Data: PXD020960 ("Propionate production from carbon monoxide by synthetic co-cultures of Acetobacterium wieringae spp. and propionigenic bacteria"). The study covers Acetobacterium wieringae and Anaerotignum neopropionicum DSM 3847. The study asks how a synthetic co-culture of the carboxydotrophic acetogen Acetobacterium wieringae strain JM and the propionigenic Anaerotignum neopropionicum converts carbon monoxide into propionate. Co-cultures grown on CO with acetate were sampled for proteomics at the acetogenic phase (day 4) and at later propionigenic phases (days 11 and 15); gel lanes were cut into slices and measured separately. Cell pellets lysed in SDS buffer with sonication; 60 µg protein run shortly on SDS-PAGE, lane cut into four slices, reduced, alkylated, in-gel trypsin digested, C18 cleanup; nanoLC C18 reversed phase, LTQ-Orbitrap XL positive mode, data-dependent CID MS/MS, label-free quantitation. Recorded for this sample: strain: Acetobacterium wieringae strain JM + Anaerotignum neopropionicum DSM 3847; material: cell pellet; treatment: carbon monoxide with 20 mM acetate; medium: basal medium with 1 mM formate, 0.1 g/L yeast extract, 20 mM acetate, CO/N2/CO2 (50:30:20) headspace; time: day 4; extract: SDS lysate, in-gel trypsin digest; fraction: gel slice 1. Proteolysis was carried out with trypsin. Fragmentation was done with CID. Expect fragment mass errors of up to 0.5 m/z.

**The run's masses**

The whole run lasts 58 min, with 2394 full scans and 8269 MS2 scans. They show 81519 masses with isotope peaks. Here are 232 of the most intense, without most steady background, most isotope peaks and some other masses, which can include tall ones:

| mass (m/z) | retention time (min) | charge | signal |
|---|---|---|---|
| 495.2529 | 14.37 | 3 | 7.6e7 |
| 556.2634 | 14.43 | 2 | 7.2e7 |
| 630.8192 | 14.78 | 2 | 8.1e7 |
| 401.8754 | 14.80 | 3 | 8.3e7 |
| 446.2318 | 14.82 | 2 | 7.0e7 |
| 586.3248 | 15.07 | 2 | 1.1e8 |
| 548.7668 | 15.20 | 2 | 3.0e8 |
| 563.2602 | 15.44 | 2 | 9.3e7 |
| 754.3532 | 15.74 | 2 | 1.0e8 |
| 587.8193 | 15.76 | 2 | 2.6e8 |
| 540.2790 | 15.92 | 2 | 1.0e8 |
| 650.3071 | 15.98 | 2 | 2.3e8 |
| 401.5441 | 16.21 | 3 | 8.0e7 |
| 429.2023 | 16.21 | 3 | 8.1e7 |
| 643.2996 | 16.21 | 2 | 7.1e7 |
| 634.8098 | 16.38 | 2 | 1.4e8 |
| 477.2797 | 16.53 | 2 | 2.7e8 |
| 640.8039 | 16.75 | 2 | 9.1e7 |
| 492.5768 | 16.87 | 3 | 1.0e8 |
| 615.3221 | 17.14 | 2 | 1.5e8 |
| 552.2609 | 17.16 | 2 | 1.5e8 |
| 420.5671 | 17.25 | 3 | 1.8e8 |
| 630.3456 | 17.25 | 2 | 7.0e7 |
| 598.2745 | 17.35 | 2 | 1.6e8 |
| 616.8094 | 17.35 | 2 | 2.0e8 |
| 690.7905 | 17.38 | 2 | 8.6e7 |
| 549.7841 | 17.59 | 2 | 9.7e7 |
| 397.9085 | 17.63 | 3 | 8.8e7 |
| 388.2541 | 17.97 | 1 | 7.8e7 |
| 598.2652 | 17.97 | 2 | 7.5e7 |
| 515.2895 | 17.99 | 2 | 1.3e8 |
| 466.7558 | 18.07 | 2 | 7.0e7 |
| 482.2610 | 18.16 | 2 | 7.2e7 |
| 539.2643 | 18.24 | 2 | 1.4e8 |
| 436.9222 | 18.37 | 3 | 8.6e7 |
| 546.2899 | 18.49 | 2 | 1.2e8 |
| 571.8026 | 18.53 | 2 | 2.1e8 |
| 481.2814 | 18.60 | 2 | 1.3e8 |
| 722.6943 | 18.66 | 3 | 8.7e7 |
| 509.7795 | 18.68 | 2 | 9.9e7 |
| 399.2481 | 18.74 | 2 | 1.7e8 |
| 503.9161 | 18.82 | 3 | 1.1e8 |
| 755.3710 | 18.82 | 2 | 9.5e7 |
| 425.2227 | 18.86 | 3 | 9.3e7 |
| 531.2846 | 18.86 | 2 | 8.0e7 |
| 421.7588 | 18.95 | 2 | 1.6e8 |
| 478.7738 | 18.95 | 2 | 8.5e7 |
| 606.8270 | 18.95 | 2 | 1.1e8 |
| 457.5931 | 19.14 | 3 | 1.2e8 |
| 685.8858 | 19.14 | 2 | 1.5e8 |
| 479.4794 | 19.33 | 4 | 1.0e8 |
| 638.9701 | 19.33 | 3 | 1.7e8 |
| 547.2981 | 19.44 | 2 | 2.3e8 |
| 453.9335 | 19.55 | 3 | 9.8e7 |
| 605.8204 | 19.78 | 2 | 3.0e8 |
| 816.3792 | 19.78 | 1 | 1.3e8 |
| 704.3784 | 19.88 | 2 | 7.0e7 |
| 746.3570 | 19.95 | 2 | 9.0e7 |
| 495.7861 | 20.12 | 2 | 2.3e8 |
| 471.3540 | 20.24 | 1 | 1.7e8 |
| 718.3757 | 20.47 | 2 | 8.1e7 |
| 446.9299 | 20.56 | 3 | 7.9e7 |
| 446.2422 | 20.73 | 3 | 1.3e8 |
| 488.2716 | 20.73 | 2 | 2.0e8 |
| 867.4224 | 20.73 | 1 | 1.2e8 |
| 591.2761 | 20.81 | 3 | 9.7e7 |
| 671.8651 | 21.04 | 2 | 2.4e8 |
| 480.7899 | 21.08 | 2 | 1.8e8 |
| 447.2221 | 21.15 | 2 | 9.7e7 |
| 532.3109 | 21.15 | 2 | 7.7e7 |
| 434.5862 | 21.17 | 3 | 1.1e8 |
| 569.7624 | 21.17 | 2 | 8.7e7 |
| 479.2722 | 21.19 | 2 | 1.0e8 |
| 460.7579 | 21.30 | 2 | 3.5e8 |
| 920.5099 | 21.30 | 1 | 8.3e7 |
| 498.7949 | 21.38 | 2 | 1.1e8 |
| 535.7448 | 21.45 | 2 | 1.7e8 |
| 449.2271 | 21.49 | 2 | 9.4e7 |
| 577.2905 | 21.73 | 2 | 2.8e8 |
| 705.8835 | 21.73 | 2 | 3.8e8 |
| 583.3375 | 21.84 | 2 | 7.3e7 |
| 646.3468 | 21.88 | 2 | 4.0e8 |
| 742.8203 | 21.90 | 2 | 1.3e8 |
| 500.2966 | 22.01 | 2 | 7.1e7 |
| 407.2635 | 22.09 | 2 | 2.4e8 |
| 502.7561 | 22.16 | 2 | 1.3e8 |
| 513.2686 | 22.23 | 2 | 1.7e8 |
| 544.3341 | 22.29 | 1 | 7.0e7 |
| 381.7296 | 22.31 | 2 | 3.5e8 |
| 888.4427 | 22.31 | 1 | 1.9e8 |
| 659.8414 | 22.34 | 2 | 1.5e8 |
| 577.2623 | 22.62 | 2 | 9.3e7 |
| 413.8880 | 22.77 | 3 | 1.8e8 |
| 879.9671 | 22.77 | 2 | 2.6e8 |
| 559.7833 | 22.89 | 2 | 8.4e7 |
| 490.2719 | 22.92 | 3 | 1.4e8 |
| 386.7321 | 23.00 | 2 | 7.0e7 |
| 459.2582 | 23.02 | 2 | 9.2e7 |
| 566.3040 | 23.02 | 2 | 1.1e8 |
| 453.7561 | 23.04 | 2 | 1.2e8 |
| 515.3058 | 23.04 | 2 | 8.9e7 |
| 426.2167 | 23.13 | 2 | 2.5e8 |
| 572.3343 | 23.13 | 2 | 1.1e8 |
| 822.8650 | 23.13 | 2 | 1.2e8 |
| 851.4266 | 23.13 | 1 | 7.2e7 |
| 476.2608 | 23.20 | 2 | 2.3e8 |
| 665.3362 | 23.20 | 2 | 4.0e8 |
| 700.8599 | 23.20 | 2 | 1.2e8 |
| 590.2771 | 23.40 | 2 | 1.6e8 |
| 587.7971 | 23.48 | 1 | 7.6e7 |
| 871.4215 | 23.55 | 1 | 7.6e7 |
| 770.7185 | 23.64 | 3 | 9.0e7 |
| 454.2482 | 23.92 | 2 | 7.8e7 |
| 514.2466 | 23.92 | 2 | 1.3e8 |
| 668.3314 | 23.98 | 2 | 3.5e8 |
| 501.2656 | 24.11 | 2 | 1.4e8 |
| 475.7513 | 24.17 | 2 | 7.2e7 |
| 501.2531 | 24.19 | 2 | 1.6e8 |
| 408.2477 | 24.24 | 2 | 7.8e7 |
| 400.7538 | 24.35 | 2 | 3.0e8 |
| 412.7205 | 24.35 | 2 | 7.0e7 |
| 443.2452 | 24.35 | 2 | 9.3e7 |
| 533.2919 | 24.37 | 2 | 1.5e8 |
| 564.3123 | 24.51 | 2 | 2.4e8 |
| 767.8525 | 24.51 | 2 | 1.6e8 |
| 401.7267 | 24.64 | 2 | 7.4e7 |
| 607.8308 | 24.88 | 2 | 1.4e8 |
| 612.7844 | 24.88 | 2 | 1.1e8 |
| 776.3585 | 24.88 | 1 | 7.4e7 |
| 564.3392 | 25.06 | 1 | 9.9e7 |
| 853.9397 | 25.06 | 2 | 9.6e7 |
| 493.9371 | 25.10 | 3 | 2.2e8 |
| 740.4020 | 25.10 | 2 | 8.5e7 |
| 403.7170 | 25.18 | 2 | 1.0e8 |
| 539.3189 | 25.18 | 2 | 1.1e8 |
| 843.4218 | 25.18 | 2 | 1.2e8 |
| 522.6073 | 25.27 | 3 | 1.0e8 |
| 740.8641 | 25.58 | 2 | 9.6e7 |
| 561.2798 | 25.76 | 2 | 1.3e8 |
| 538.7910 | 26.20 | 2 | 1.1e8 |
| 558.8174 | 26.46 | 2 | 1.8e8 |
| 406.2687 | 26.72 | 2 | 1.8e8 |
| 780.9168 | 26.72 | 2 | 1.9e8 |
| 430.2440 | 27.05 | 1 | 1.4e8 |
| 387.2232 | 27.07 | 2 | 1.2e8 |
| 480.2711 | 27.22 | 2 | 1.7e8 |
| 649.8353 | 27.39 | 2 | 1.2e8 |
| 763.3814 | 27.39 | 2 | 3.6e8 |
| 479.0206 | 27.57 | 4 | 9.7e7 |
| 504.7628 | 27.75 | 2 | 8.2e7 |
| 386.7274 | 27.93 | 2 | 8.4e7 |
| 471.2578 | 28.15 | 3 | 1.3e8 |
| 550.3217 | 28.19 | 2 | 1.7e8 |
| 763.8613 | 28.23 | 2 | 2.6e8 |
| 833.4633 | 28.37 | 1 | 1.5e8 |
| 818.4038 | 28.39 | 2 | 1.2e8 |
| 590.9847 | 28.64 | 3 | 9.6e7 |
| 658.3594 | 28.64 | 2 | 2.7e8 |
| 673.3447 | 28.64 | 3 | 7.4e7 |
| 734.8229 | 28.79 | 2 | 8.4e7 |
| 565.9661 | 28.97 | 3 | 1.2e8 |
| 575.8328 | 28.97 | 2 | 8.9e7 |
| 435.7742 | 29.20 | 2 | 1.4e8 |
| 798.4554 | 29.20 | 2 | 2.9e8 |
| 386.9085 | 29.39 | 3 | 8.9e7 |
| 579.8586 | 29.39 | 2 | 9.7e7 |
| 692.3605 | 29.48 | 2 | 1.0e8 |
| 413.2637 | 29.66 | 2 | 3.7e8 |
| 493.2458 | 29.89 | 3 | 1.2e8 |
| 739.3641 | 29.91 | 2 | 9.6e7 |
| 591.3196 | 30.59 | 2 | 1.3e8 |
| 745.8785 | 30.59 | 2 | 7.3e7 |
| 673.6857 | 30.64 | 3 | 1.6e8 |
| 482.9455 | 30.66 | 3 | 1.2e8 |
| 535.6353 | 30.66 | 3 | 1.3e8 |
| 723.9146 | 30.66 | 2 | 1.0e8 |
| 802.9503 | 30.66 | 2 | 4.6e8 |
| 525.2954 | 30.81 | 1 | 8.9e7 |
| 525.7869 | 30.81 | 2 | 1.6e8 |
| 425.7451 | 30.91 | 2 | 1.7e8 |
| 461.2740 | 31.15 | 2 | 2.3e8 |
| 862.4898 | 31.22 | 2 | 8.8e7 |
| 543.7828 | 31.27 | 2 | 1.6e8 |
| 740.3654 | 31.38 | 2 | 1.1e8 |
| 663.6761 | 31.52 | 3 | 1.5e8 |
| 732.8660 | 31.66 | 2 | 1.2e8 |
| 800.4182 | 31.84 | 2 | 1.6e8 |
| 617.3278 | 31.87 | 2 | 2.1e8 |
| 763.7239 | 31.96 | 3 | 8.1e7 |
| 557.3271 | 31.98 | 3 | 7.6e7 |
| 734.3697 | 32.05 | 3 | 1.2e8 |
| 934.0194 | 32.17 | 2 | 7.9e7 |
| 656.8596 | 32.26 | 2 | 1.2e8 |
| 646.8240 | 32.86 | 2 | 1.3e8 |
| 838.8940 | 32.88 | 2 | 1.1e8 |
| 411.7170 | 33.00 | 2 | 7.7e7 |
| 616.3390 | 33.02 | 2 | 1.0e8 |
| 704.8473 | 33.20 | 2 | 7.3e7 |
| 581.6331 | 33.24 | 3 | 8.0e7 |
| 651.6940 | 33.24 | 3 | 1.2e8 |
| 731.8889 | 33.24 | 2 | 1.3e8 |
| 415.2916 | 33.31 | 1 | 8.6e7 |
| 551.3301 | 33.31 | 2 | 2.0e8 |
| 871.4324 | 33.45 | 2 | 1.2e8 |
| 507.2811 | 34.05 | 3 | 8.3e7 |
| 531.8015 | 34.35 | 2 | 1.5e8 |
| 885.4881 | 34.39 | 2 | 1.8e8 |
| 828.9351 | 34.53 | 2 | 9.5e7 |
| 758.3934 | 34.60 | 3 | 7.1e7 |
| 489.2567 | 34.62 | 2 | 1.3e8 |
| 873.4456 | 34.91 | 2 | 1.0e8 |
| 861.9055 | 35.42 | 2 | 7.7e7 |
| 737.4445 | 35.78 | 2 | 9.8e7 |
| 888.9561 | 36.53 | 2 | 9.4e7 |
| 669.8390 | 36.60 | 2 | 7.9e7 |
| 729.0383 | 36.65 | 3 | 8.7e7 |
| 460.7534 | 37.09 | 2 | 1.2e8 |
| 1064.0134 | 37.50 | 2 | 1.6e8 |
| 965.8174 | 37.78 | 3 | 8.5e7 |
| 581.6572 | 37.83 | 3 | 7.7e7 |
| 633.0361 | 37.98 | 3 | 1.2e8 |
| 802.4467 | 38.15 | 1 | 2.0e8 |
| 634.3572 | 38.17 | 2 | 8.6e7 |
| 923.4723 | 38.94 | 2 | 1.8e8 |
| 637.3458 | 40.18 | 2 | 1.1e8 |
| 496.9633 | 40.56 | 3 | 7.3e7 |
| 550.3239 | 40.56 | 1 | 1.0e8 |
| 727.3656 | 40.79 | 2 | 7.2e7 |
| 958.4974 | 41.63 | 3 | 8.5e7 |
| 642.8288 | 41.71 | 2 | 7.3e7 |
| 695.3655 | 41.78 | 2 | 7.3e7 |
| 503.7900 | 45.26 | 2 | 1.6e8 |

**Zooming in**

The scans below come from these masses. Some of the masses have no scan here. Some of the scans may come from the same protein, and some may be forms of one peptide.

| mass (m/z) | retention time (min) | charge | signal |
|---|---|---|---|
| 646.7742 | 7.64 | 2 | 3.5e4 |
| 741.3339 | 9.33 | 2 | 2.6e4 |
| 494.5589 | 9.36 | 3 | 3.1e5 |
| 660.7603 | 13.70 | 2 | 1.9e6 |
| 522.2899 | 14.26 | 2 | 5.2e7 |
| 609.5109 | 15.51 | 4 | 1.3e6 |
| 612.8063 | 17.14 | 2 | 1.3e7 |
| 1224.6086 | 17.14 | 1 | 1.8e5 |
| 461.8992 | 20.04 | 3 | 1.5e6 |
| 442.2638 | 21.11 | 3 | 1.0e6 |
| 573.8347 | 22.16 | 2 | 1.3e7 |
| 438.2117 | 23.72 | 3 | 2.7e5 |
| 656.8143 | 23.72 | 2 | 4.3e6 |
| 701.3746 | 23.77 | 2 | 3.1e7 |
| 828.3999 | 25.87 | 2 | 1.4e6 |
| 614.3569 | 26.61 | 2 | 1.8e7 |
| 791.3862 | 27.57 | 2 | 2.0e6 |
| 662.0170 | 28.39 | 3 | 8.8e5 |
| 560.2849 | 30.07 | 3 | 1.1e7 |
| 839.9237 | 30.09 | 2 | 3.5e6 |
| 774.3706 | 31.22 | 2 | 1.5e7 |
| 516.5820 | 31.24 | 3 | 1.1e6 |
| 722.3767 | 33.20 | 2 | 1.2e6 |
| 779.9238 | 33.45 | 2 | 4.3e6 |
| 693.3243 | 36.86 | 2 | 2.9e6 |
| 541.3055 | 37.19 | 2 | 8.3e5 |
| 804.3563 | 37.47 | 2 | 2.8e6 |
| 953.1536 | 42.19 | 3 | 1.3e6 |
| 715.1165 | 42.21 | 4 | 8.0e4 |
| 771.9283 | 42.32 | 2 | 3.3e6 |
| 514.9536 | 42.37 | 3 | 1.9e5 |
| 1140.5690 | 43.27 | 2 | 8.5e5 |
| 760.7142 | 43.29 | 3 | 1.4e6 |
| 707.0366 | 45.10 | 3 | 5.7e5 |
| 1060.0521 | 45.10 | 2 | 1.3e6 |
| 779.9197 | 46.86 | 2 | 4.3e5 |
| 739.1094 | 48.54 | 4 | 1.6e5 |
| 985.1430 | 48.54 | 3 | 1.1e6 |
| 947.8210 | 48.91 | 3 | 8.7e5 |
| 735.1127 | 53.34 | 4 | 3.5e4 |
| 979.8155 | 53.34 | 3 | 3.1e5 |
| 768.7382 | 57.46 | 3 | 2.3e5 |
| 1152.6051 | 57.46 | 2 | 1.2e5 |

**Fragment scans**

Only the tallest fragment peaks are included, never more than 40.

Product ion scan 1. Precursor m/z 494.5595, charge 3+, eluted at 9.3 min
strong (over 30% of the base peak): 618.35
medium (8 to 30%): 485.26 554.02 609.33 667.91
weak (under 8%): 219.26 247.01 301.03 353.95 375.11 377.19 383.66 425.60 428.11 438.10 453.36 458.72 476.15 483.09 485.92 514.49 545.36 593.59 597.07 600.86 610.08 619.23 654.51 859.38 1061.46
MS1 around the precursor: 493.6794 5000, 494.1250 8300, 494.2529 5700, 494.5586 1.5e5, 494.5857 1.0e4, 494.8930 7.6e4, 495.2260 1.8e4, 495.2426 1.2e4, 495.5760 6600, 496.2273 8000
Peptide call: FVENQDRTDSDR, probability 0.99
Source protein: Chemotaxis protein CheW (FXB42_01900, A0A5D0WWM1)
Marked peaks: 375.11 (y6++); 554.02 (y9++); 667.91 (y11++); 247.01 (b2); 609.33 (y10-H2O++); 219.26 (a2); 618.35 (b5 or y10++)

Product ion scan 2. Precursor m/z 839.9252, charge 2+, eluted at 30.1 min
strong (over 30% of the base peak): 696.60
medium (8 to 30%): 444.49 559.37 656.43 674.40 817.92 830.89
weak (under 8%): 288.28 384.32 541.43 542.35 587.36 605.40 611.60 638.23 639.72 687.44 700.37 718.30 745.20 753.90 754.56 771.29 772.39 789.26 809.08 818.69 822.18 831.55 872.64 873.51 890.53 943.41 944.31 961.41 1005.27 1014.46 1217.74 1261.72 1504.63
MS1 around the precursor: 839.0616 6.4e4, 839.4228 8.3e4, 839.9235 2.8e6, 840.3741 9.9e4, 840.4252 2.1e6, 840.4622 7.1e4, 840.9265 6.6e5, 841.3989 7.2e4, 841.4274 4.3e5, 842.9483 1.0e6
Peptide call: TADIGFLATDDDIRR, probability 0.99
Source protein: Chemotaxis protein CheW (FXB42_01900, A0A5D0WWM1)
Marked peaks: 444.49 (y3); 559.37 (y4); 674.40 (y5); 961.41 (y8); 639.72 (y11++); 696.60 (y12++); 753.90 (y13++); 288.28 (b3); 605.40 (b6); 718.30 (b7); 1005.27 (b10); 1504.63 (b14); 656.43 (y5-H2O); 943.41 (y8-H2O); 944.31 (y8-NH3); 587.36 (b6-H2O); 700.37 (b7-H2O); 830.89 (precursor-H2O++)

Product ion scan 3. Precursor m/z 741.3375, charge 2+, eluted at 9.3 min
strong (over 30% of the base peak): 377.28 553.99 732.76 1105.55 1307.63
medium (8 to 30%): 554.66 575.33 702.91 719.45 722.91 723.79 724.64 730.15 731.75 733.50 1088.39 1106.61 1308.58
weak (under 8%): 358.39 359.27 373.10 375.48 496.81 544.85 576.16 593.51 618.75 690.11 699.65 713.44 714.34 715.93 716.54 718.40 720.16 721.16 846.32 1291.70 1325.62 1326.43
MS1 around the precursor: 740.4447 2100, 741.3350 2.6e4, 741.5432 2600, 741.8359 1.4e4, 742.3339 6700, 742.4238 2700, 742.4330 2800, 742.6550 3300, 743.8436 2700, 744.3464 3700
Peptide call: FVENQDRTDSDR, probability 0.99
Source protein: Chemotaxis protein CheW (FXB42_01900, A0A5D0WWM1)
Marked peaks: 377.28 (y3); 593.51 (y5); 375.48 (y6++); 496.81 (y8++); 1106.61 (y9); 553.99 (y9++); 733.50 (b6); 1105.55 (b9); 1307.63 (b11); 575.33 (y5-H2O); 358.39 (b3-H2O); 732.76 (precursor-H2O++); 576.16 (y5-H2O 13C); 1308.58 (b11 13C)

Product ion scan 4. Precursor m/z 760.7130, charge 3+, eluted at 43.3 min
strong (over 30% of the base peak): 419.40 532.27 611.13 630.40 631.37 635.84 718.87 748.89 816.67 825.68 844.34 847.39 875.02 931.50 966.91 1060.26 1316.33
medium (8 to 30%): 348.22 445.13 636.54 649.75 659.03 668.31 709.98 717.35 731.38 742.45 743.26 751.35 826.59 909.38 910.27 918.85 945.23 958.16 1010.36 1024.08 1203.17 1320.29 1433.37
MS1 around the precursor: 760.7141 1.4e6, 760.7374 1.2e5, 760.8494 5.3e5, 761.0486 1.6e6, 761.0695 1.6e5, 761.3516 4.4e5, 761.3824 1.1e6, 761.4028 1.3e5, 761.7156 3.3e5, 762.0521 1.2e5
Peptide call: SEDIGQTLTDPYISEVLANSK, probability 0.99
Source protein: Chemotaxis protein CheW (FXB42_01900, A0A5D0WWM1)
Marked peaks: 348.22 (y3); 419.40 (y4); 532.27 (y5); 631.37 (y6); 847.39 (y8); 611.13 (y11++); 668.31 (y12++); 718.87 (y13++); 918.85 (y17++); 445.13 (b4); 630.40 (b6); 731.38 (b7); 844.34 (b8); 945.23 (b9); 1060.26 (b10); 717.35 (b13++); 875.02 (b16++); 931.50 (b17++); 966.91 (b18++); 1024.08 (b19++); 742.45 (y7-H2O); 709.98 (y13-H2O++); 909.38 (y17-H2O++); 958.16 (b18-H2O++); 825.68 (b15++ or y15++)

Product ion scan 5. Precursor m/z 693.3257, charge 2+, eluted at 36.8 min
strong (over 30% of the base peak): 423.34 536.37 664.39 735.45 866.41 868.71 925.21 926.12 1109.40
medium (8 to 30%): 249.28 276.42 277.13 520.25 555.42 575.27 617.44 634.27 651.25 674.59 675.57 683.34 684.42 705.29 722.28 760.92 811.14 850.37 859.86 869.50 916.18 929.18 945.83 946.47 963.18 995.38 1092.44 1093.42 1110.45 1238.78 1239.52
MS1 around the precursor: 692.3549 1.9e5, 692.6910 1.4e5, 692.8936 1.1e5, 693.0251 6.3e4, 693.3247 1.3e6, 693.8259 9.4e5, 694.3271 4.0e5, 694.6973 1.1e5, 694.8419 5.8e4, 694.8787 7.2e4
Peptide call: FENEMAQIFEK, probability 0.99
Source protein: Chemotaxis protein CheW (FXB42_01900, A0A5D0WWM1)
Marked peaks: 423.34 (y3); 536.37 (y4); 664.39 (y5); 735.45 (y6); 866.41 (y7); 995.38 (y8); 1109.40 (y9); 555.42 (y9++); 277.13 (b2); 520.25 (b4); 651.25 (b5); 722.28 (b6); 850.37 (b7); 1239.52 (b10); 634.27 (b5-NH3); 705.29 (b6-NH3); 946.47 (b8-NH3); 1092.44 (b9-H2O); 249.28 (a2); 684.42 (precursor-H2O++); 1093.42 (b9-H2O 13C)

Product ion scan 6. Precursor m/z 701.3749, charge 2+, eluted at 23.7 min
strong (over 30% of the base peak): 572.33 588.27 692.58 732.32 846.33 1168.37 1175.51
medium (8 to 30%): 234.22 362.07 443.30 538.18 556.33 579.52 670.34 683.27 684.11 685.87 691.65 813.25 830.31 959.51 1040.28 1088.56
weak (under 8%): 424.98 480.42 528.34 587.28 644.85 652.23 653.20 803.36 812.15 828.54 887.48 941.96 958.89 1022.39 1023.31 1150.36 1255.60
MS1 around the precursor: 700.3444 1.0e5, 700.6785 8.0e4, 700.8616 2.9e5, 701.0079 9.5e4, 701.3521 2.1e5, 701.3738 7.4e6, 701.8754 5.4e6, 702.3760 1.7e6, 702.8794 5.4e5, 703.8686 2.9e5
Peptide call: LLSEINC[Carbamidomethyl]PIQSK, probability 0.99
Source protein: Chemotaxis protein CheW (FXB42_01900, A0A5D0WWM1)
Marked peaks: 234.22 (y2); 362.07 (y3); 572.33 (y5); 732.32 (y6); 846.33 (y7); 959.51 (y8); 480.42 (y8++); 1088.56 (y9); 1175.51 (y10); 588.27 (y10++); 644.85 (y11++); 443.30 (b4); 556.33 (b5); 670.34 (b6); 830.31 (b7); 1255.60 (b11); 579.52 (y10-H2O++); 538.18 (b5-H2O); 652.23 (b6-H2O); 813.25 (b7-NH3); 1022.39 (b9-H2O); 528.34 (a5); 692.58 (precursor-H2O++)

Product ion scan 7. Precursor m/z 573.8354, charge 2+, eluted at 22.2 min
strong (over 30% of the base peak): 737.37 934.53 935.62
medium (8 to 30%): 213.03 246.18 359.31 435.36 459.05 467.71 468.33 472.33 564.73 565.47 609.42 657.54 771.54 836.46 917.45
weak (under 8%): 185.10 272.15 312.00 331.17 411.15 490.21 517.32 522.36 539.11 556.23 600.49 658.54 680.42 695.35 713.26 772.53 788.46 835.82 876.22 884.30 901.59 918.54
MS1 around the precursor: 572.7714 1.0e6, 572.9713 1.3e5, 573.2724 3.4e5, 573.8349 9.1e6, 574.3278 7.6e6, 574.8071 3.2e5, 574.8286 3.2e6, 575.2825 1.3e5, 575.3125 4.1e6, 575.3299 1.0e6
Peptide call: IVYNGQIIAR, probability 0.99
Source protein: Chemotaxis protein CheW (FXB42_01900, A0A5D0WWM1)
Marked peaks: 246.18 (y2); 359.31 (y3); 600.49 (y5); 657.54 (y6); 771.54 (y7); 934.53 (y8); 467.71 (y8++); 517.32 (y9++); 213.03 (b2); 490.21 (b4); 788.46 (b7); 901.59 (b8); 917.45 (y8-NH3); 185.10 (a2); 472.33 (y4 or b4-H2O); 564.73 (precursor-H2O++); 658.54 (y6 13C); 772.53 (y7 13C); 918.54 (y8-NH3 13C); 935.62 (y8 13C)

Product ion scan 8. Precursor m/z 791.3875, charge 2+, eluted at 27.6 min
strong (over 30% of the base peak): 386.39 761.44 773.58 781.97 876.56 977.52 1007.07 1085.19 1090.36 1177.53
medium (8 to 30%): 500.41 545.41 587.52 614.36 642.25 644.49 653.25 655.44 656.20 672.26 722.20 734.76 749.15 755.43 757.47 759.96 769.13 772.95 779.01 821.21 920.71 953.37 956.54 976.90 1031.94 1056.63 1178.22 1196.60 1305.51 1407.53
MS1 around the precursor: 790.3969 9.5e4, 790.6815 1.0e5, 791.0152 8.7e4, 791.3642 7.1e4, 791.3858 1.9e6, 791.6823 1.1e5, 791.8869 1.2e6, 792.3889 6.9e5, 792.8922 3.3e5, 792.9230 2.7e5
Peptide call: IYGASITDFNNPNR, probability 0.99
Source protein: Chemotaxis protein CheW (FXB42_01900, A0A5D0WWM1)
Marked peaks: 386.39 (y3); 500.41 (y4); 614.36 (y5); 761.44 (y6); 876.56 (y7); 977.52 (y8); 1090.36 (y9); 1177.53 (y10); 1305.51 (y12); 653.25 (y12++); 734.76 (y13++); 1196.60 (b11); 1407.53 (b13); 644.49 (y12-H2O++); 587.52 (b6-H2O); 781.97 (precursor-H2O++)

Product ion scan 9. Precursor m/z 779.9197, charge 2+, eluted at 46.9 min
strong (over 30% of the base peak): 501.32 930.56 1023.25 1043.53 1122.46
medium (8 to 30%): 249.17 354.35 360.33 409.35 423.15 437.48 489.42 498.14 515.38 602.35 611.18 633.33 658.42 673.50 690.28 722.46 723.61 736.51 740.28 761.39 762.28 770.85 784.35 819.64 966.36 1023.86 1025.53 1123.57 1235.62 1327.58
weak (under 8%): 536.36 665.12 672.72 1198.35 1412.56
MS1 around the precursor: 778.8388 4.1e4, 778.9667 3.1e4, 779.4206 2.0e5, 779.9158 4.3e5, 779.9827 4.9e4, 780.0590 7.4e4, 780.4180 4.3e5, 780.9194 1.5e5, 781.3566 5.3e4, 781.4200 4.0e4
Peptide call: IPLIVGFEGWDAGGK, probability 0.99
Source protein: Polyphosphate:AMP phosphotransferase (pap, A0ABY6HHL8)
Marked peaks: 633.33 (y6); 690.28 (y7); 966.36 (y9); 1023.25 (y10); 1122.46 (y11); 1235.62 (y12); 723.61 (y14++); 437.48 (b4); 536.36 (b5); 740.28 (b7); 1412.56 (b14); 722.46 (b7-H2O); 409.35 (a4); 770.85 (precursor-H2O++); 1123.57 (y11 13C)

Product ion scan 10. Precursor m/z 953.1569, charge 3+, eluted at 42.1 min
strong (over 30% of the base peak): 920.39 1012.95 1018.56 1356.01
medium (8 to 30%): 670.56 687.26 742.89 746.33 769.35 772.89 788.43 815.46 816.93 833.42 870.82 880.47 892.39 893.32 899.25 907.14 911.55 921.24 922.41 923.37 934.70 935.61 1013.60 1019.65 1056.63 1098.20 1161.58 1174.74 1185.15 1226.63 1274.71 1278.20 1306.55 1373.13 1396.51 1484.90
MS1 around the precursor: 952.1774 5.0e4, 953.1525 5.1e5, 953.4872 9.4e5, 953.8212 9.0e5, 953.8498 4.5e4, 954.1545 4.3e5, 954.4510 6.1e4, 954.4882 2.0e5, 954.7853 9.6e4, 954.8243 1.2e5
Peptide call: LAGLGQNDESLQM[Oxidation]PIITNISGEAWGVK, probability 0.90
Source protein: Acetyl-CoA decarbonylase/synthase complex subunit delta (FXB42_03300, A0A5D0WUQ1)
Marked peaks: 746.33 (y7); 833.42 (y8); 1161.58 (y11); 1274.71 (y12); 1484.90 (y14); 742.89 (y14++); 769.35 (b8); 1226.63 (b12); 687.26 (b13++); 1012.95 (b19++); 1056.63 (b20++); 1185.15 (b23++); 1278.20 (b24++); 1306.55 (b25++); 1356.01 (b26++); 815.46 (y8-H2O); 880.47 (y16++ or b9-H2O)

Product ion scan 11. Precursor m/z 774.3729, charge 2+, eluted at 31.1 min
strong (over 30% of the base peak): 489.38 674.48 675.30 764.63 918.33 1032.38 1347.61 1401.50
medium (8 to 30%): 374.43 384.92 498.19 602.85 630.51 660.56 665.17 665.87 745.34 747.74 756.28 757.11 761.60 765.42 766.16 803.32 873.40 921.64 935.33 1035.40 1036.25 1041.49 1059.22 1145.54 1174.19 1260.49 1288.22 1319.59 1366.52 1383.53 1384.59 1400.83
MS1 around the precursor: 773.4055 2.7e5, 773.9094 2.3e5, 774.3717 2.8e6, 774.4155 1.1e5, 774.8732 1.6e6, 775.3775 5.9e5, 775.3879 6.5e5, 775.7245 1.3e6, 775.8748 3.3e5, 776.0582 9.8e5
Peptide call: SISDLNDQWDNIK, probability 0.99
Source protein: Chemotaxis protein CheW (FXB42_01900, A0A5D0WWM1)
Marked peaks: 489.38 (y4); 803.32 (y6); 918.33 (y7); 1032.38 (y8); 1145.54 (y9); 1260.49 (y10); 1347.61 (y11); 674.48 (y11++); 745.34 (b7); 873.40 (b8); 1059.22 (b9); 1174.19 (b10); 1288.22 (b11); 1401.50 (b12); 384.92 (b4-H2O); 498.19 (b5-H2O); 1041.49 (b9-H2O); 1383.53 (b12-H2O); 1384.59 (b12-NH3)

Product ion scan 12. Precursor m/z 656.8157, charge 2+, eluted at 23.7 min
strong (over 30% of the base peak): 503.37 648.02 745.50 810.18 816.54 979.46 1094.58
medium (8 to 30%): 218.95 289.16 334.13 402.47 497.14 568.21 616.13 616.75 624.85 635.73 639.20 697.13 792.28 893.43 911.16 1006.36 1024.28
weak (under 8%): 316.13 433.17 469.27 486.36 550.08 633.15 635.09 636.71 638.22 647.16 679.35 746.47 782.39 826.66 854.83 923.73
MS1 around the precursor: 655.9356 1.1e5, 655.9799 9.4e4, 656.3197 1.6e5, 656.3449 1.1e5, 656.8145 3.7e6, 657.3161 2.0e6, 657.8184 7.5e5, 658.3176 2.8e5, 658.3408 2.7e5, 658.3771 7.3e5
Peptide call: M[Oxidation]ADYAEITINR, probability 0.99
Source protein: Chemotaxis protein CheW (FXB42_01900, A0A5D0WWM1)
Marked peaks: 289.16 (y2); 402.47 (y3); 503.37 (y4); 616.13 (y5); 745.50 (y6); 816.54 (y7); 979.46 (y8); 1094.58 (y9); 218.95 (b2); 334.13 (b3); 497.14 (b4); 568.21 (b5); 697.13 (b6); 810.18 (b7); 911.16 (b8); 1024.28 (b9); 486.36 (y4-NH3); 316.13 (b3-H2O); 550.08 (b5-H2O); 679.35 (b6-H2O); 792.28 (b7-H2O); 893.43 (b8-H2O); 1006.36 (b9-H2O); 469.27 (a4); 782.39 (a7); 648.02 (precursor-H2O++); 746.47 (y6 13C)

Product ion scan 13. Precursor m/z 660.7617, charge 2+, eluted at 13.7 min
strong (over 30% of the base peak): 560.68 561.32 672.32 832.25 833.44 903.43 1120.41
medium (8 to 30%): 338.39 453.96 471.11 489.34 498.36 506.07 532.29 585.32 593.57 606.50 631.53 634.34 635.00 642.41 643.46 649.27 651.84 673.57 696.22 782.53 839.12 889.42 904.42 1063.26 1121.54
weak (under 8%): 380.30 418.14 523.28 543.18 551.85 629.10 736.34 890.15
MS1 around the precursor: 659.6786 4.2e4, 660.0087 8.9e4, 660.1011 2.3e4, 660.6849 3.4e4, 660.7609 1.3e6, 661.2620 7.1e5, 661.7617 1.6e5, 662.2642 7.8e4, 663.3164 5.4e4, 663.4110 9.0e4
Peptide call: SIGC[Carbamidomethyl]AC[Carbamidomethyl]SSC[Carbamidomethyl]YR, probability 0.99
Source protein: Chemotaxis protein CheW (FXB42_01900, A0A5D0WWM1)
Marked peaks: 338.39 (y2); 498.36 (y3); 585.32 (y4); 672.32 (y5); 832.25 (y6); 903.43 (y7); 532.29 (y8++); 1120.41 (y9); 560.68 (y9++); 418.14 (b4); 489.34 (b5); 649.27 (b6); 736.34 (b7); 523.28 (y8-H2O++); 551.85 (y9-H2O++); 651.84 (precursor-H2O++); 833.44 (y6 13C); 904.42 (y7 13C); 1121.54 (y9 13C)

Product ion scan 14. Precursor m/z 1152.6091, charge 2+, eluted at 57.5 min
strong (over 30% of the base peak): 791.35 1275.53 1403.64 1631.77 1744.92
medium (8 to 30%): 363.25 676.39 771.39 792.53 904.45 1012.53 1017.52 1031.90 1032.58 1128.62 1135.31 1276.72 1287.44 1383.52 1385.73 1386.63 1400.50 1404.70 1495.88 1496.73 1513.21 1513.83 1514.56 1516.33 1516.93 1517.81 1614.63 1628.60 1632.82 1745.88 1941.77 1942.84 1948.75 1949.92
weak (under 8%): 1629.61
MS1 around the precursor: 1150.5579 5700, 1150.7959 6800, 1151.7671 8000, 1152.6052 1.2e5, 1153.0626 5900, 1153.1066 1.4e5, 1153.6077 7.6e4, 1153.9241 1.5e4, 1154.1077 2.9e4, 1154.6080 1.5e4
Peptide call: IQNGFIDLQEELIDTLVSEK, probability 0.99
Source protein: Chemotaxis protein CheW (FXB42_01900, A0A5D0WWM1)
Marked peaks: 363.25 (y3); 676.39 (y6); 791.35 (y7); 904.45 (y8); 1017.52 (y9); 1275.53 (y11); 1403.64 (y12); 1516.93 (y13); 1631.77 (y14); 1744.92 (y15); 1948.75 (y17); 1031.90 (y18++); 1287.44 (b11); 1400.50 (b12); 1513.83 (b13); 1628.60 (b14); 1941.77 (b17); 1128.62 (y10-H2O); 1385.73 (y12-H2O); 1386.63 (y12-NH3); 1614.63 (y14-NH3); 771.39 (b7-NH3); 1012.53 (b9-NH3); 1383.52 (b12-NH3); 1495.88 (b13-H2O); 792.53 (y7 13C); 1276.72 (y11 13C); 1404.70 (y12 13C); 1517.81 (y13 13C); 1629.61 (b14 13C); 1632.82 (y14 13C); 1745.88 (y15 13C); 1942.84 (b17 13C); 1949.92 (y17 13C)

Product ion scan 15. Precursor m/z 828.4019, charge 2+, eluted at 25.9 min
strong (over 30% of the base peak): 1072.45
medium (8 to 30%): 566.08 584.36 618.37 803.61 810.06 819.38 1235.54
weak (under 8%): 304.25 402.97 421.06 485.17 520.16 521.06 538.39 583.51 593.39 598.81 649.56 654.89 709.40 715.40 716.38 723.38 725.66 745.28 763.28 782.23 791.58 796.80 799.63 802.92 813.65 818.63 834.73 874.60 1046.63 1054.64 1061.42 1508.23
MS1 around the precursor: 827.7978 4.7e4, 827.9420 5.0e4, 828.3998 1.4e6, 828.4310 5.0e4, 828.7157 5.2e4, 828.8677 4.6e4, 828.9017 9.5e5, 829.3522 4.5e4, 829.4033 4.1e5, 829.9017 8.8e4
Peptide call: GYTVYPTASPSDLER, probability 0.99
Source protein: Polyphosphate:AMP phosphotransferase (pap, A0ABY6HHL8)
Marked peaks: 716.38 (y6); 803.61 (y7); 874.60 (y8); 1072.45 (y10); 1235.54 (y11); 618.37 (y11++); 421.06 (b4); 584.36 (b5); 782.23 (b7); 1054.64 (y10-H2O); 566.08 (b5-H2O); 819.38 (precursor-H2O++)

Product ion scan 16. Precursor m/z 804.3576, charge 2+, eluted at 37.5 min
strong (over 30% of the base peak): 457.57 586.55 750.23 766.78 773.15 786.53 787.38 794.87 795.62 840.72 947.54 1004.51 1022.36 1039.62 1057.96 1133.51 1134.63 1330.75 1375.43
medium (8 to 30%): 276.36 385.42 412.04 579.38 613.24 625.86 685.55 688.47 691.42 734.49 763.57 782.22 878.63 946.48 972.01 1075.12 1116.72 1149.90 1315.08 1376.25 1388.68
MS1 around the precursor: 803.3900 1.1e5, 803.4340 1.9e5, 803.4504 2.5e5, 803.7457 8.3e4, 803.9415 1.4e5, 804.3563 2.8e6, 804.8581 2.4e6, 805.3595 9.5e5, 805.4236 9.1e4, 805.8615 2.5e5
Peptide call: TMDGEQNFVEYFK, probability 0.90
Source protein: Chemotaxis protein CheW (FXB42_01900, A0A5D0WWM1)
Marked peaks: 457.57 (y3); 586.55 (y4); 685.55 (y5); 946.48 (y7); 688.47 (y11++); 1022.36 (b9); 276.36 (y2-H2O); 1004.51 (b9-H2O); 795.62 (precursor-H2O++)

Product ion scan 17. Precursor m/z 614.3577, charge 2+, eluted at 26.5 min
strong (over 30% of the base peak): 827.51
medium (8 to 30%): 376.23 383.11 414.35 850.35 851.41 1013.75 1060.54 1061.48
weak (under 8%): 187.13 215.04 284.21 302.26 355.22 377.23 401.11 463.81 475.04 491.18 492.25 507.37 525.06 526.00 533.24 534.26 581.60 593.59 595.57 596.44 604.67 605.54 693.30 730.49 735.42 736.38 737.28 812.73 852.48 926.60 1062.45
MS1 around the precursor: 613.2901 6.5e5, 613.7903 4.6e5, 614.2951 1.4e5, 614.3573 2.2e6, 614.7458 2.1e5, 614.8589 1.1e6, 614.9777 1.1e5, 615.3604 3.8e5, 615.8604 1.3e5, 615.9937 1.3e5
Peptide call: TISVPGTNAVIR, probability 0.90
Source protein: Chemotaxis protein CheW (FXB42_01900, A0A5D0WWM1)
Marked peaks: 827.51 (y8); 414.35 (y8++); 926.60 (y9); 463.81 (y9++); 1013.75 (y10); 507.37 (y10++); 215.04 (b2); 401.11 (b4); 284.21 (b3-H2O); 383.11 (b4-H2O); 187.13 (a2); 605.54 (precursor-H2O++)

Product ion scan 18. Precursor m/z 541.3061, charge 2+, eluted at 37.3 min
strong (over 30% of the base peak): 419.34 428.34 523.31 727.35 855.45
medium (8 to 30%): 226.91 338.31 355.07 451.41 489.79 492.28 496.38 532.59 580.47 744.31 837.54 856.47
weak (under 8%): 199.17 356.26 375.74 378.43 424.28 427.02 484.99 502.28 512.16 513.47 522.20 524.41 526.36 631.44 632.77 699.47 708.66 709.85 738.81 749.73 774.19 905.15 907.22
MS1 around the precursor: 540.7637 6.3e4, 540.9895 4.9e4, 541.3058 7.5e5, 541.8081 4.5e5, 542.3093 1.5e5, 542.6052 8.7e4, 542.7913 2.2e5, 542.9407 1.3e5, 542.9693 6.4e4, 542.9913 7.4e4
Peptide call: LLQFELYR, probability 0.99
Source protein: Polyphosphate:AMP phosphotransferase (pap, A0ABY6HHL8)
Marked peaks: 451.41 (y3); 580.47 (y4); 727.35 (y5); 855.45 (y6); 428.34 (y6++); 226.91 (b2); 355.07 (b3); 502.28 (b4); 631.44 (b5); 744.31 (b6); 837.54 (y6-H2O); 419.34 (y6-H2O++); 199.17 (a2); 338.31 (y2 or b3-NH3); 532.59 (precursor-H2O++); 856.47 (y6 13C)

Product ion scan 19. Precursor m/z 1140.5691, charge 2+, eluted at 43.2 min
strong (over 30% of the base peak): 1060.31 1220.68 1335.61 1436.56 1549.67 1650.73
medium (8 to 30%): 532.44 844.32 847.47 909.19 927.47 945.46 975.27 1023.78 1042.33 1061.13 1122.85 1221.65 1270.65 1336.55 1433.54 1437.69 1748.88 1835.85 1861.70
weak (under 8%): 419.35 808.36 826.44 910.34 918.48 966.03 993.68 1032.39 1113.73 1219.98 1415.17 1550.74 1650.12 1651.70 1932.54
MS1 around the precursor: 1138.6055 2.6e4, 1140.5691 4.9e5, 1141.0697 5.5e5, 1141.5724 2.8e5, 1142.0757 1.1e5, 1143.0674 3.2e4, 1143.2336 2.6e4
Same neutral mass as scan 4, at another charge and at about the same time. The peaks in common include that scan's b8, b9, b10, y4, y5, y8 and y17++.
Peptide call: SEDIGQTLTDPYISEVLANSK, probability 0.99
Source protein: Chemotaxis protein CheW (FXB42_01900, A0A5D0WWM1)
Marked peaks: 419.35 (y4); 532.44 (y5); 847.47 (y8); 1220.68 (y11); 1335.61 (y12); 1436.56 (y13); 1549.67 (y14); 1650.73 (y15); 1835.85 (y17); 918.48 (y17++); 975.27 (y18++); 844.32 (b8); 945.46 (b9); 1060.31 (b10); 1433.54 (b13); 1748.88 (b16); 1861.70 (b17); 966.03 (y18-H2O++); 826.44 (b8-H2O); 927.47 (b9-H2O); 1042.33 (b10-H2O); 1061.13 (b10 13C); 1221.65 (y11 13C); 1336.55 (y12 13C); 1437.69 (y13 13C); 1550.74 (y14 13C); 1651.70 (y15 13C)

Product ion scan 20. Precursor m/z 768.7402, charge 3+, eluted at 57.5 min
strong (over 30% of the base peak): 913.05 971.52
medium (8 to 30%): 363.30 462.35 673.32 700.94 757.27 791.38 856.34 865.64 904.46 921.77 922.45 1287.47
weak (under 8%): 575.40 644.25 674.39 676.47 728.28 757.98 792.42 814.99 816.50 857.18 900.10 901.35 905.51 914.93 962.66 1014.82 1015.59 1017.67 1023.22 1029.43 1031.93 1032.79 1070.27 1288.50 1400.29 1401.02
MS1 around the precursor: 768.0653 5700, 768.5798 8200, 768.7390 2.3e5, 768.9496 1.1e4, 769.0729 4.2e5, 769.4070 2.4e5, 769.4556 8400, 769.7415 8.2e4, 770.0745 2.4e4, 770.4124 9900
Same neutral mass as scan 14, in a different charge state and at about the same time. Shared peaks include scan 14's b11, y3, y6, y7, y8, y9 and y18++.
Peptide call: IQNGFIDLQEELIDTLVSEK, probability 0.99
Source protein: Chemotaxis protein CheW (FXB42_01900, A0A5D0WWM1)
Marked peaks: 363.30 (y3); 462.35 (y4); 575.40 (y5); 676.47 (y6); 791.38 (y7); 904.46 (y8); 1017.67 (y9); 816.50 (y14++); 1031.93 (y18++); 673.32 (b6); 901.35 (b8); 1029.43 (b9); 1287.47 (b11); 644.25 (b11++); 700.94 (b12++); 757.27 (b13++); 814.99 (b14++); 865.64 (b15++); 921.77 (b16++); 971.52 (b17++); 856.34 (b15-H2O++); 913.05 (b16-H2O++); 962.66 (b17-H2O++); 674.39 (b6 13C); 792.42 (y7 13C); 905.51 (y8 13C); 1288.50 (b11 13C)

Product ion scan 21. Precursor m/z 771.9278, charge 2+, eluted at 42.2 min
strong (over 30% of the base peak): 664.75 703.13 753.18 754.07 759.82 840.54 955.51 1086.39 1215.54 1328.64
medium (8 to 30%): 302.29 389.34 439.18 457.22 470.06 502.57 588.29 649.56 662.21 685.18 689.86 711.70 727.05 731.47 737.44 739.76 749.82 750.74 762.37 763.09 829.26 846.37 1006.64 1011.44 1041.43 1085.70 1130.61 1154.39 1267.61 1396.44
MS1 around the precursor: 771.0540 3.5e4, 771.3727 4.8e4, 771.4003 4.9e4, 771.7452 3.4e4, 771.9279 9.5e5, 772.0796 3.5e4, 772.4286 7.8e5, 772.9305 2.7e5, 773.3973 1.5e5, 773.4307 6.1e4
Peptide call: TILEMDPQIILEK, probability 0.99
Source protein: Chemotaxis protein CheW (FXB42_01900, A0A5D0WWM1)
Marked peaks: 389.34 (y3); 840.54 (y7); 955.51 (y8); 1086.39 (y9); 1215.54 (y10); 1328.64 (y11); 664.75 (y11++); 457.22 (b4); 588.29 (b5); 703.13 (b6); 1041.43 (b9); 1154.39 (b10); 1267.61 (b11); 1396.44 (b12); 439.18 (b4-H2O); 685.18 (b6-H2O); 763.09 (precursor-H2O++)

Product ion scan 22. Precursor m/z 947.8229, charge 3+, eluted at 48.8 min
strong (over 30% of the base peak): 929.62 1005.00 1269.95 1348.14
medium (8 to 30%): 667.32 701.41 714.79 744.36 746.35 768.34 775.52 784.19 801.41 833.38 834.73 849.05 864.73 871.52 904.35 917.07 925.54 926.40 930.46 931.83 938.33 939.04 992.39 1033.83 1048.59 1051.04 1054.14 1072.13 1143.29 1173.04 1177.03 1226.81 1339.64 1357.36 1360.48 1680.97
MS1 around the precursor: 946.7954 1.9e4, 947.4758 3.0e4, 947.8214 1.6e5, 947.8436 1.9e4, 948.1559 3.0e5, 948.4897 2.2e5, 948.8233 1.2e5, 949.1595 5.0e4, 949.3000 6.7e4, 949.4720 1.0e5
Compared with scan 10, this peptide measures about 16.00 Da lighter. Recurring here: that scan's y7 and y8. Moved by the same mass, divided by the ion's charge: scan 10's b19++ to 1005.00, b20++ to 1048.59, b23++ to 1177.03, b24++ to 1269.95, b26++ to 1348.14.
Peptide call: LAGLGQNDESLQMPIITNISGEAWGVK, probability 0.60
Source protein: Acetyl-CoA decarbonylase/synthase complex subunit delta (FXB42_03300, A0A5D0WUQ1), if the peptide is right
Marked peaks: 746.35 (y7); 833.38 (y8); 1680.97 (b16); 1005.00 (b19++); 1048.59 (b20++); 1177.03 (b23++); 1269.95 (b24++); 1348.14 (b26++); 775.52 (b15-H2O++)

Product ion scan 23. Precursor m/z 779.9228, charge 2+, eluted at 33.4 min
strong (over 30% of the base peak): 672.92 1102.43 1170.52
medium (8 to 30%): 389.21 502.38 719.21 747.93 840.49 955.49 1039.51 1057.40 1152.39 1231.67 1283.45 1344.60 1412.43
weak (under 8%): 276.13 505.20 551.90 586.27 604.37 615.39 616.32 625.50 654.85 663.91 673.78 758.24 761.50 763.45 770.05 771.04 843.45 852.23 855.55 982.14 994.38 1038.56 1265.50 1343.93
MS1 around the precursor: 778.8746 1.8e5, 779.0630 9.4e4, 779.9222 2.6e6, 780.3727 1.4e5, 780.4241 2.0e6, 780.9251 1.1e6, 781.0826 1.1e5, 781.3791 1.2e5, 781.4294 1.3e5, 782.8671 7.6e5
Against scan 21, the neutral mass is about 15.99 Da heavier. Shared peaks include that scan's y3, y7 and y8. Moved by the same mass: scan 21's b5 to 604.37, b6 to 719.21, b9 to 1057.40, b10 to 1170.52, b11 to 1283.45.
Peptide call: TILEM[Oxidation]DPQIILEK, probability 0.99
Source protein: Chemotaxis protein CheW (FXB42_01900, A0A5D0WWM1)
Marked peaks: 276.13 (y2); 389.21 (y3); 502.38 (y4); 615.39 (y5); 840.49 (y7); 955.49 (y8); 1102.43 (y9); 551.90 (y9++); 1231.67 (y10); 1344.60 (y11); 672.92 (y11++); 604.37 (b5); 719.21 (b6); 1057.40 (b9); 1170.52 (b10); 1283.45 (b11); 1412.43 (b12); 663.91 (y11-H2O++); 586.27 (b5-H2O); 1039.51 (b9-H2O); 1152.39 (b10-H2O); 1265.50 (b11-H2O)

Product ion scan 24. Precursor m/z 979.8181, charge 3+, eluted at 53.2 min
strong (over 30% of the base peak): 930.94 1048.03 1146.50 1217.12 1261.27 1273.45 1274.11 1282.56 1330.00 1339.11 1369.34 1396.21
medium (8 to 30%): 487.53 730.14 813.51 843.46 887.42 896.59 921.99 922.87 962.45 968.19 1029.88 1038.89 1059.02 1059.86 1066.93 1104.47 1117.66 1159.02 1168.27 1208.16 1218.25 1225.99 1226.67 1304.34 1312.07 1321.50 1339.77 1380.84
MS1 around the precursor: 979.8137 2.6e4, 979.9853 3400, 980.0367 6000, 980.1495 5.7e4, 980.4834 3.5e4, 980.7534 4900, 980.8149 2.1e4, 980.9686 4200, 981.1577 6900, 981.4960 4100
Peptide call: SIDTSVTTGLMHQADSFSSELNEIINK, probability 0.90
Source protein: Chemotaxis protein CheW (FXB42_01900, A0A5D0WWM1)
Marked peaks: 730.14 (y6); 843.46 (y7); 1146.50 (y10); 1380.84 (y12); 1066.93 (y19++); 1117.66 (y20++); 1168.27 (y21++); 1261.27 (y23++); 1312.07 (y24++); 1369.34 (y25++); 896.59 (b17++); 1048.03 (b20++); 1104.47 (b21++); 1225.99 (b23++); 1282.56 (b24++); 1339.11 (b25++); 1396.21 (b26++); 1159.02 (y21-H2O++); 887.42 (b17-H2O++); 930.94 (b18-H2O++); 1038.89 (y18++ or b20-H2O++); 1217.12 (b23-H2O++ or y22++)

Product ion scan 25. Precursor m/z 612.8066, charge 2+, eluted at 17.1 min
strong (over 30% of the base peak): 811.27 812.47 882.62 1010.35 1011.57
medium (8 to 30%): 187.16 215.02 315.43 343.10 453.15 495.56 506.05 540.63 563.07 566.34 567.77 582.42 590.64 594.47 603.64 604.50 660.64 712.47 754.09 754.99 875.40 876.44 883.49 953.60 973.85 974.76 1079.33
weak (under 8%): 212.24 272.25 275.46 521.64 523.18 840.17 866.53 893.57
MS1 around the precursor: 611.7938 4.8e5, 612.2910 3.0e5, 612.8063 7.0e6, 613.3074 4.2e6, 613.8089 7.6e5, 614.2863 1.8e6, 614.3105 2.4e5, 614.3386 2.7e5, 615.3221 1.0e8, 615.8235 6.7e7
Peptide call: TIGAAGGMAYGQK, probability 0.99
Source protein: Acetyl-CoA decarbonylase/synthase complex subunit delta (FXB42_03300, A0A5D0WUQ1)
Marked peaks: 566.34 (y5); 754.09 (y7); 811.27 (y8); 882.62 (y9); 953.60 (y10); 1010.35 (y11); 506.05 (y11++); 215.02 (b2); 272.25 (b3); 343.10 (b4); 893.57 (b10); 453.15 (b6-H2O); 875.40 (b10-H2O); 187.16 (a2); 603.64 (precursor-H2O++); 883.49 (y9 13C)

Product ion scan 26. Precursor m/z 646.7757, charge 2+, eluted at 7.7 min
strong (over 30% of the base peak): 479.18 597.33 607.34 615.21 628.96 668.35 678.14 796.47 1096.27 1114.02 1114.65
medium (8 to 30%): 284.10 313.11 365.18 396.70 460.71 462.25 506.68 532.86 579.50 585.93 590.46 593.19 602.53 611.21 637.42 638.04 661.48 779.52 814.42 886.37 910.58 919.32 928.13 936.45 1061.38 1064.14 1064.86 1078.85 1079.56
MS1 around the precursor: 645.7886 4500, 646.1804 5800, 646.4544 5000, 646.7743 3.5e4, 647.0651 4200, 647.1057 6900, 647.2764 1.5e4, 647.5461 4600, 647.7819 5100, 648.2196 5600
Peptide call: EVKEEAQNGEC[Carbamidomethyl], probability 0.99
Source protein: Type I-C CRISPR-associated protein Cas8c/Csd1 (cas8c, A0A5D0WXA7)
Marked peaks: 365.18 (y3); 479.18 (y4); 607.34 (y5); 678.14 (y6); 936.45 (y8); 532.86 (y9++); 615.21 (b5); 814.42 (b7); 1114.65 (b10); 462.25 (y4-NH3); 919.32 (y8-NH3); 597.33 (b5-H2O); 668.35 (b6-H2O); 796.47 (b7-H2O); 910.58 (b8-H2O); 638.04 (precursor-H2O++)

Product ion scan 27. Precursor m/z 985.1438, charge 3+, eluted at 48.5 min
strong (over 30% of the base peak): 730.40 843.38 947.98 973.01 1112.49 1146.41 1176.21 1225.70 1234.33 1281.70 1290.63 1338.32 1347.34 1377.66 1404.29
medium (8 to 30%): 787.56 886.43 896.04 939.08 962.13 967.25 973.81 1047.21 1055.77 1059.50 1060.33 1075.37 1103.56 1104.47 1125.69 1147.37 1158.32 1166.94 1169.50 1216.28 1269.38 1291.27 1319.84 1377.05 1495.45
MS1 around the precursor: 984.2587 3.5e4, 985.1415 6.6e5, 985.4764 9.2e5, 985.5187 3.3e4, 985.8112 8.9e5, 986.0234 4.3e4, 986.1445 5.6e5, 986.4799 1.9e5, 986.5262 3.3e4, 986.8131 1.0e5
Relative to scan 24, the neutral mass is about 15.98 Da heavier. The peaks in common include scan 24's y6, y7 and y10. Moved by the same mass, divided by the ion's charge: scan 24's b20++ to 1055.77, b21++ to 1112.49, b23++ to 1234.33, b24++ to 1290.63, b25++ to 1347.34.
Peptide call: SIDTSVTTGLM[Oxidation]HQADSFSSELNEIINK, probability 0.99
Source protein: Chemotaxis protein CheW (FXB42_01900, A0A5D0WWM1)
Marked peaks: 730.40 (y6); 843.38 (y7); 1059.50 (y9); 1146.41 (y10); 1075.37 (y19++); 1125.69 (y20++); 1176.21 (y21++); 1225.70 (y22++); 1269.38 (y23++); 1319.84 (y24++); 1377.05 (y25++); 787.56 (b15++); 947.98 (b18++); 1055.77 (b20++); 1112.49 (b21++); 1169.50 (b22++); 1234.33 (b23++); 1290.63 (b24++); 1347.34 (b25++); 1404.29 (b26++); 939.08 (b18-H2O++); 1103.56 (b21-H2O++); 1281.70 (b24-H2O++); 1338.32 (b25-H2O++); 1060.33 (y9 13C); 1147.37 (y10 13C)

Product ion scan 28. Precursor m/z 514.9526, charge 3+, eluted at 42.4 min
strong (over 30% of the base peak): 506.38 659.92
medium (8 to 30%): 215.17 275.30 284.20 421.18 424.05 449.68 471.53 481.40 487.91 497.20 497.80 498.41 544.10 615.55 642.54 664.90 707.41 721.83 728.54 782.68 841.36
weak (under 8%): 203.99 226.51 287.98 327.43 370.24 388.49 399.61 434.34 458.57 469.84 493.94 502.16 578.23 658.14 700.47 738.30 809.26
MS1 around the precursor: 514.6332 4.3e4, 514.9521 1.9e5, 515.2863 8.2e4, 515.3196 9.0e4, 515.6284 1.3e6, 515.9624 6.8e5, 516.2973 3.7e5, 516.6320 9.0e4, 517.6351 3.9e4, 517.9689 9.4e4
Against scan 23, this peptide measures about 16.00 Da lighter. Shared peaks include scan 23's y4 and y5. Shifted by that mass, divided by the ion's charge: scan 23's y9++ to 544.10, y11++ to 664.90.
Peptide call: TILEMDPQIILEK, probability 0.90
Source protein: Chemotaxis protein CheW (FXB42_01900, A0A5D0WWM1)
Marked peaks: 502.16 (y4); 615.55 (y5); 421.18 (y7++); 544.10 (y9++); 664.90 (y11++); 721.83 (y12++); 215.17 (b2)

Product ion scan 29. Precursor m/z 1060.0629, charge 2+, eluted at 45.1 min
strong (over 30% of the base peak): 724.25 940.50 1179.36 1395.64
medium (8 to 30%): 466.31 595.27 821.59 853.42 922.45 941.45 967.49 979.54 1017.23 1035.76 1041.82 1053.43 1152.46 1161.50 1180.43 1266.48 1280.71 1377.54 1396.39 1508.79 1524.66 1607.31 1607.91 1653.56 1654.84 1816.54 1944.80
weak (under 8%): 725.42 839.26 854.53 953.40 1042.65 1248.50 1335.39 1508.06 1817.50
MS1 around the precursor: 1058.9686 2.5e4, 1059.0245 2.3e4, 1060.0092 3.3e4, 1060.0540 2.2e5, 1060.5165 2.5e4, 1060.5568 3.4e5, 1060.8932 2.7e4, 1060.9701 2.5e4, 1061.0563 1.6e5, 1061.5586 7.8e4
Peptide call: ILDGIVLDQVISEEEYQR, probability 0.90
Source protein: Polyphosphate:AMP phosphotransferase (pap, A0ABY6HHL8)
Marked peaks: 466.31 (y3); 595.27 (y4); 724.25 (y5); 853.42 (y6); 940.50 (y7); 1053.43 (y8); 1152.46 (y9); 1280.71 (y10); 1395.64 (y11); 1508.79 (y12); 1607.91 (y13); 839.26 (b8); 967.49 (b9); 1179.36 (b11); 1266.48 (b12); 1524.66 (b14); 1653.56 (b15); 1944.80 (b17); 922.45 (y7-H2O); 821.59 (b8-H2O); 1161.50 (b11-H2O); 1248.50 (b12-H2O); 1377.54 (y11-H2O or b13-H2O); 725.42 (y5 13C); 854.53 (y6 13C); 941.45 (y7 13C); 1180.43 (b11 13C)

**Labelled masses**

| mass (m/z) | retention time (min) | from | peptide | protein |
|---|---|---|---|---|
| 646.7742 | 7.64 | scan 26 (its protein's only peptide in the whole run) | EVKEEAQNGEC[Carbamidomethyl] | cas8c (rests on one peptide) |
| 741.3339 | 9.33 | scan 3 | FVENQDRTDSDR | Chemotaxis protein CheW (A0A5D0WWM1) |
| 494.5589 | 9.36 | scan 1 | FVENQDRTDSDR | Chemotaxis protein CheW (A0A5D0WWM1) |
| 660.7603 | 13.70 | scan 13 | SIGC[Carbamidomethyl]AC[Carbamidomethyl]SSC[Carbamidomethyl]YR | Chemotaxis protein CheW (A0A5D0WWM1) |
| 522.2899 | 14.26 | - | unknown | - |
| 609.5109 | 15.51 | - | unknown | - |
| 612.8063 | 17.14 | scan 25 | TIGAAGGMAYGQK | Acetyl-CoA decarbonylase/synthase complex subunit delta (A0A5D0WUQ1) |
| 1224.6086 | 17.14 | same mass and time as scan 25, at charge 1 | TIGAAGGMAYGQK | Acetyl-CoA decarbonylase/synthase complex subunit delta (A0A5D0WUQ1) |
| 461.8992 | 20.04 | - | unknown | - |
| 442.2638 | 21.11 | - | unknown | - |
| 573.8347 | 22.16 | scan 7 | IVYNGQIIAR | Chemotaxis protein CheW (A0A5D0WWM1) |
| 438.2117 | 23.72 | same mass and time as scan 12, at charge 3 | M[Oxidation]ADYAEITINR | Chemotaxis protein CheW (A0A5D0WWM1) |
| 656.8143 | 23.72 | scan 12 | M[Oxidation]ADYAEITINR | Chemotaxis protein CheW (A0A5D0WWM1) |
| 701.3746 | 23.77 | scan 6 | LLSEINC[Carbamidomethyl]PIQSK | Chemotaxis protein CheW (A0A5D0WWM1) |
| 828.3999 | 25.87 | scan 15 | GYTVYPTASPSDLER | pap |
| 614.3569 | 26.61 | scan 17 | TISVPGTNAVIR | Chemotaxis protein CheW (A0A5D0WWM1) |
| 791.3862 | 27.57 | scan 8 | IYGASITDFNNPNR | Chemotaxis protein CheW (A0A5D0WWM1) |
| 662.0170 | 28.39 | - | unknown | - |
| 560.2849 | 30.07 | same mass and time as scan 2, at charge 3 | TADIGFLATDDDIRR | Chemotaxis protein CheW (A0A5D0WWM1) |
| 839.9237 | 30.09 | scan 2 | TADIGFLATDDDIRR | Chemotaxis protein CheW (A0A5D0WWM1) |
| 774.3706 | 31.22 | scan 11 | SISDLNDQWDNIK | Chemotaxis protein CheW (A0A5D0WWM1) |
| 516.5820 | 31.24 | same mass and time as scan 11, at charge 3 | SISDLNDQWDNIK | Chemotaxis protein CheW (A0A5D0WWM1) |
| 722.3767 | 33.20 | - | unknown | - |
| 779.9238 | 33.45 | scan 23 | TILEM[Oxidation]DPQIILEK | Chemotaxis protein CheW (A0A5D0WWM1) |
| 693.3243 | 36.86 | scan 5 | FENEMAQIFEK | Chemotaxis protein CheW (A0A5D0WWM1) |
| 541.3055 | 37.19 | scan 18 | LLQFELYR | pap |
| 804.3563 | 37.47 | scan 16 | TMDGEQNFVEYFK | Chemotaxis protein CheW (A0A5D0WWM1) |
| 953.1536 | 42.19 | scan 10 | LAGLGQNDESLQM[Oxidation]PIITNISGEAWGVK | Acetyl-CoA decarbonylase/synthase complex subunit delta (A0A5D0WUQ1) |
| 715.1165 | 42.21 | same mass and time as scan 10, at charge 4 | LAGLGQNDESLQM[Oxidation]PIITNISGEAWGVK | Acetyl-CoA decarbonylase/synthase complex subunit delta (A0A5D0WUQ1) |
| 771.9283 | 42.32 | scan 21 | TILEMDPQIILEK | Chemotaxis protein CheW (A0A5D0WWM1) |
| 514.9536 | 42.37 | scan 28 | TILEMDPQIILEK | Chemotaxis protein CheW (A0A5D0WWM1) |
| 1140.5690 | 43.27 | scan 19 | SEDIGQTLTDPYISEVLANSK | Chemotaxis protein CheW (A0A5D0WWM1) |
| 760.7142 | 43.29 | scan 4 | SEDIGQTLTDPYISEVLANSK | Chemotaxis protein CheW (A0A5D0WWM1) |
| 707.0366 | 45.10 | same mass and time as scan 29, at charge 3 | ILDGIVLDQVISEEEYQR | pap |
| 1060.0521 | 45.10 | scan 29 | ILDGIVLDQVISEEEYQR | pap |
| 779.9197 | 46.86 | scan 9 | IPLIVGFEGWDAGGK | pap |
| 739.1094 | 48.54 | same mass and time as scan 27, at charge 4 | SIDTSVTTGLM[Oxidation]HQADSFSSELNEIINK | Chemotaxis protein CheW (A0A5D0WWM1) |
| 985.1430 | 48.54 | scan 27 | SIDTSVTTGLM[Oxidation]HQADSFSSELNEIINK | Chemotaxis protein CheW (A0A5D0WWM1) |
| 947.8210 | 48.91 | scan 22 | LAGLGQNDESLQMPIITNISGEAWGVK (uncertain) | Acetyl-CoA decarbonylase/synthase complex subunit delta (A0A5D0WUQ1), if the peptide is right |
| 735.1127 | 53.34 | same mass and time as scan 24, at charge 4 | SIDTSVTTGLMHQADSFSSELNEIINK | Chemotaxis protein CheW (A0A5D0WWM1) |
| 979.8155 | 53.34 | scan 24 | SIDTSVTTGLMHQADSFSSELNEIINK | Chemotaxis protein CheW (A0A5D0WWM1) |
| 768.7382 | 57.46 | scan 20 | IQNGFIDLQEELIDTLVSEK | Chemotaxis protein CheW (A0A5D0WWM1) |
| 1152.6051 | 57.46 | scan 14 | IQNGFIDLQEELIDTLVSEK | Chemotaxis protein CheW (A0A5D0WWM1) |

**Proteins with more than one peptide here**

- Scans 1, 2, 3, 4, 5, 6, 7, 8, 11, 12, 13, 14, 16, 17, 19, 20, 21, 23, 24, 27 and 28: 15 peptides of Chemotaxis protein CheW (FXB42_01900, A0A5D0WWM1). These scans cover residues 10-34, 43-62, 89-115, 167-179, 215-225, 315-341, 352-361, 492-512, 534-547, 628-638, 658-668, 716-727 and 809-821 of its 844 residues.
- Scans 9, 15, 18 and 29: 4 peptides of Polyphosphate:AMP phosphotransferase (pap, A0ABY6HHL8). These scans cover residues 258-275, 286-293, 296-310 and 325-339 of its 493 residues.
- Scans 10 and 25: 2 peptides of Acetyl-CoA decarbonylase/synthase complex subunit delta (FXB42_03300, A0A5D0WUQ1). These scans cover residues 161-173 and 227-253 of its 311 residues. Scan 22 may belong here too.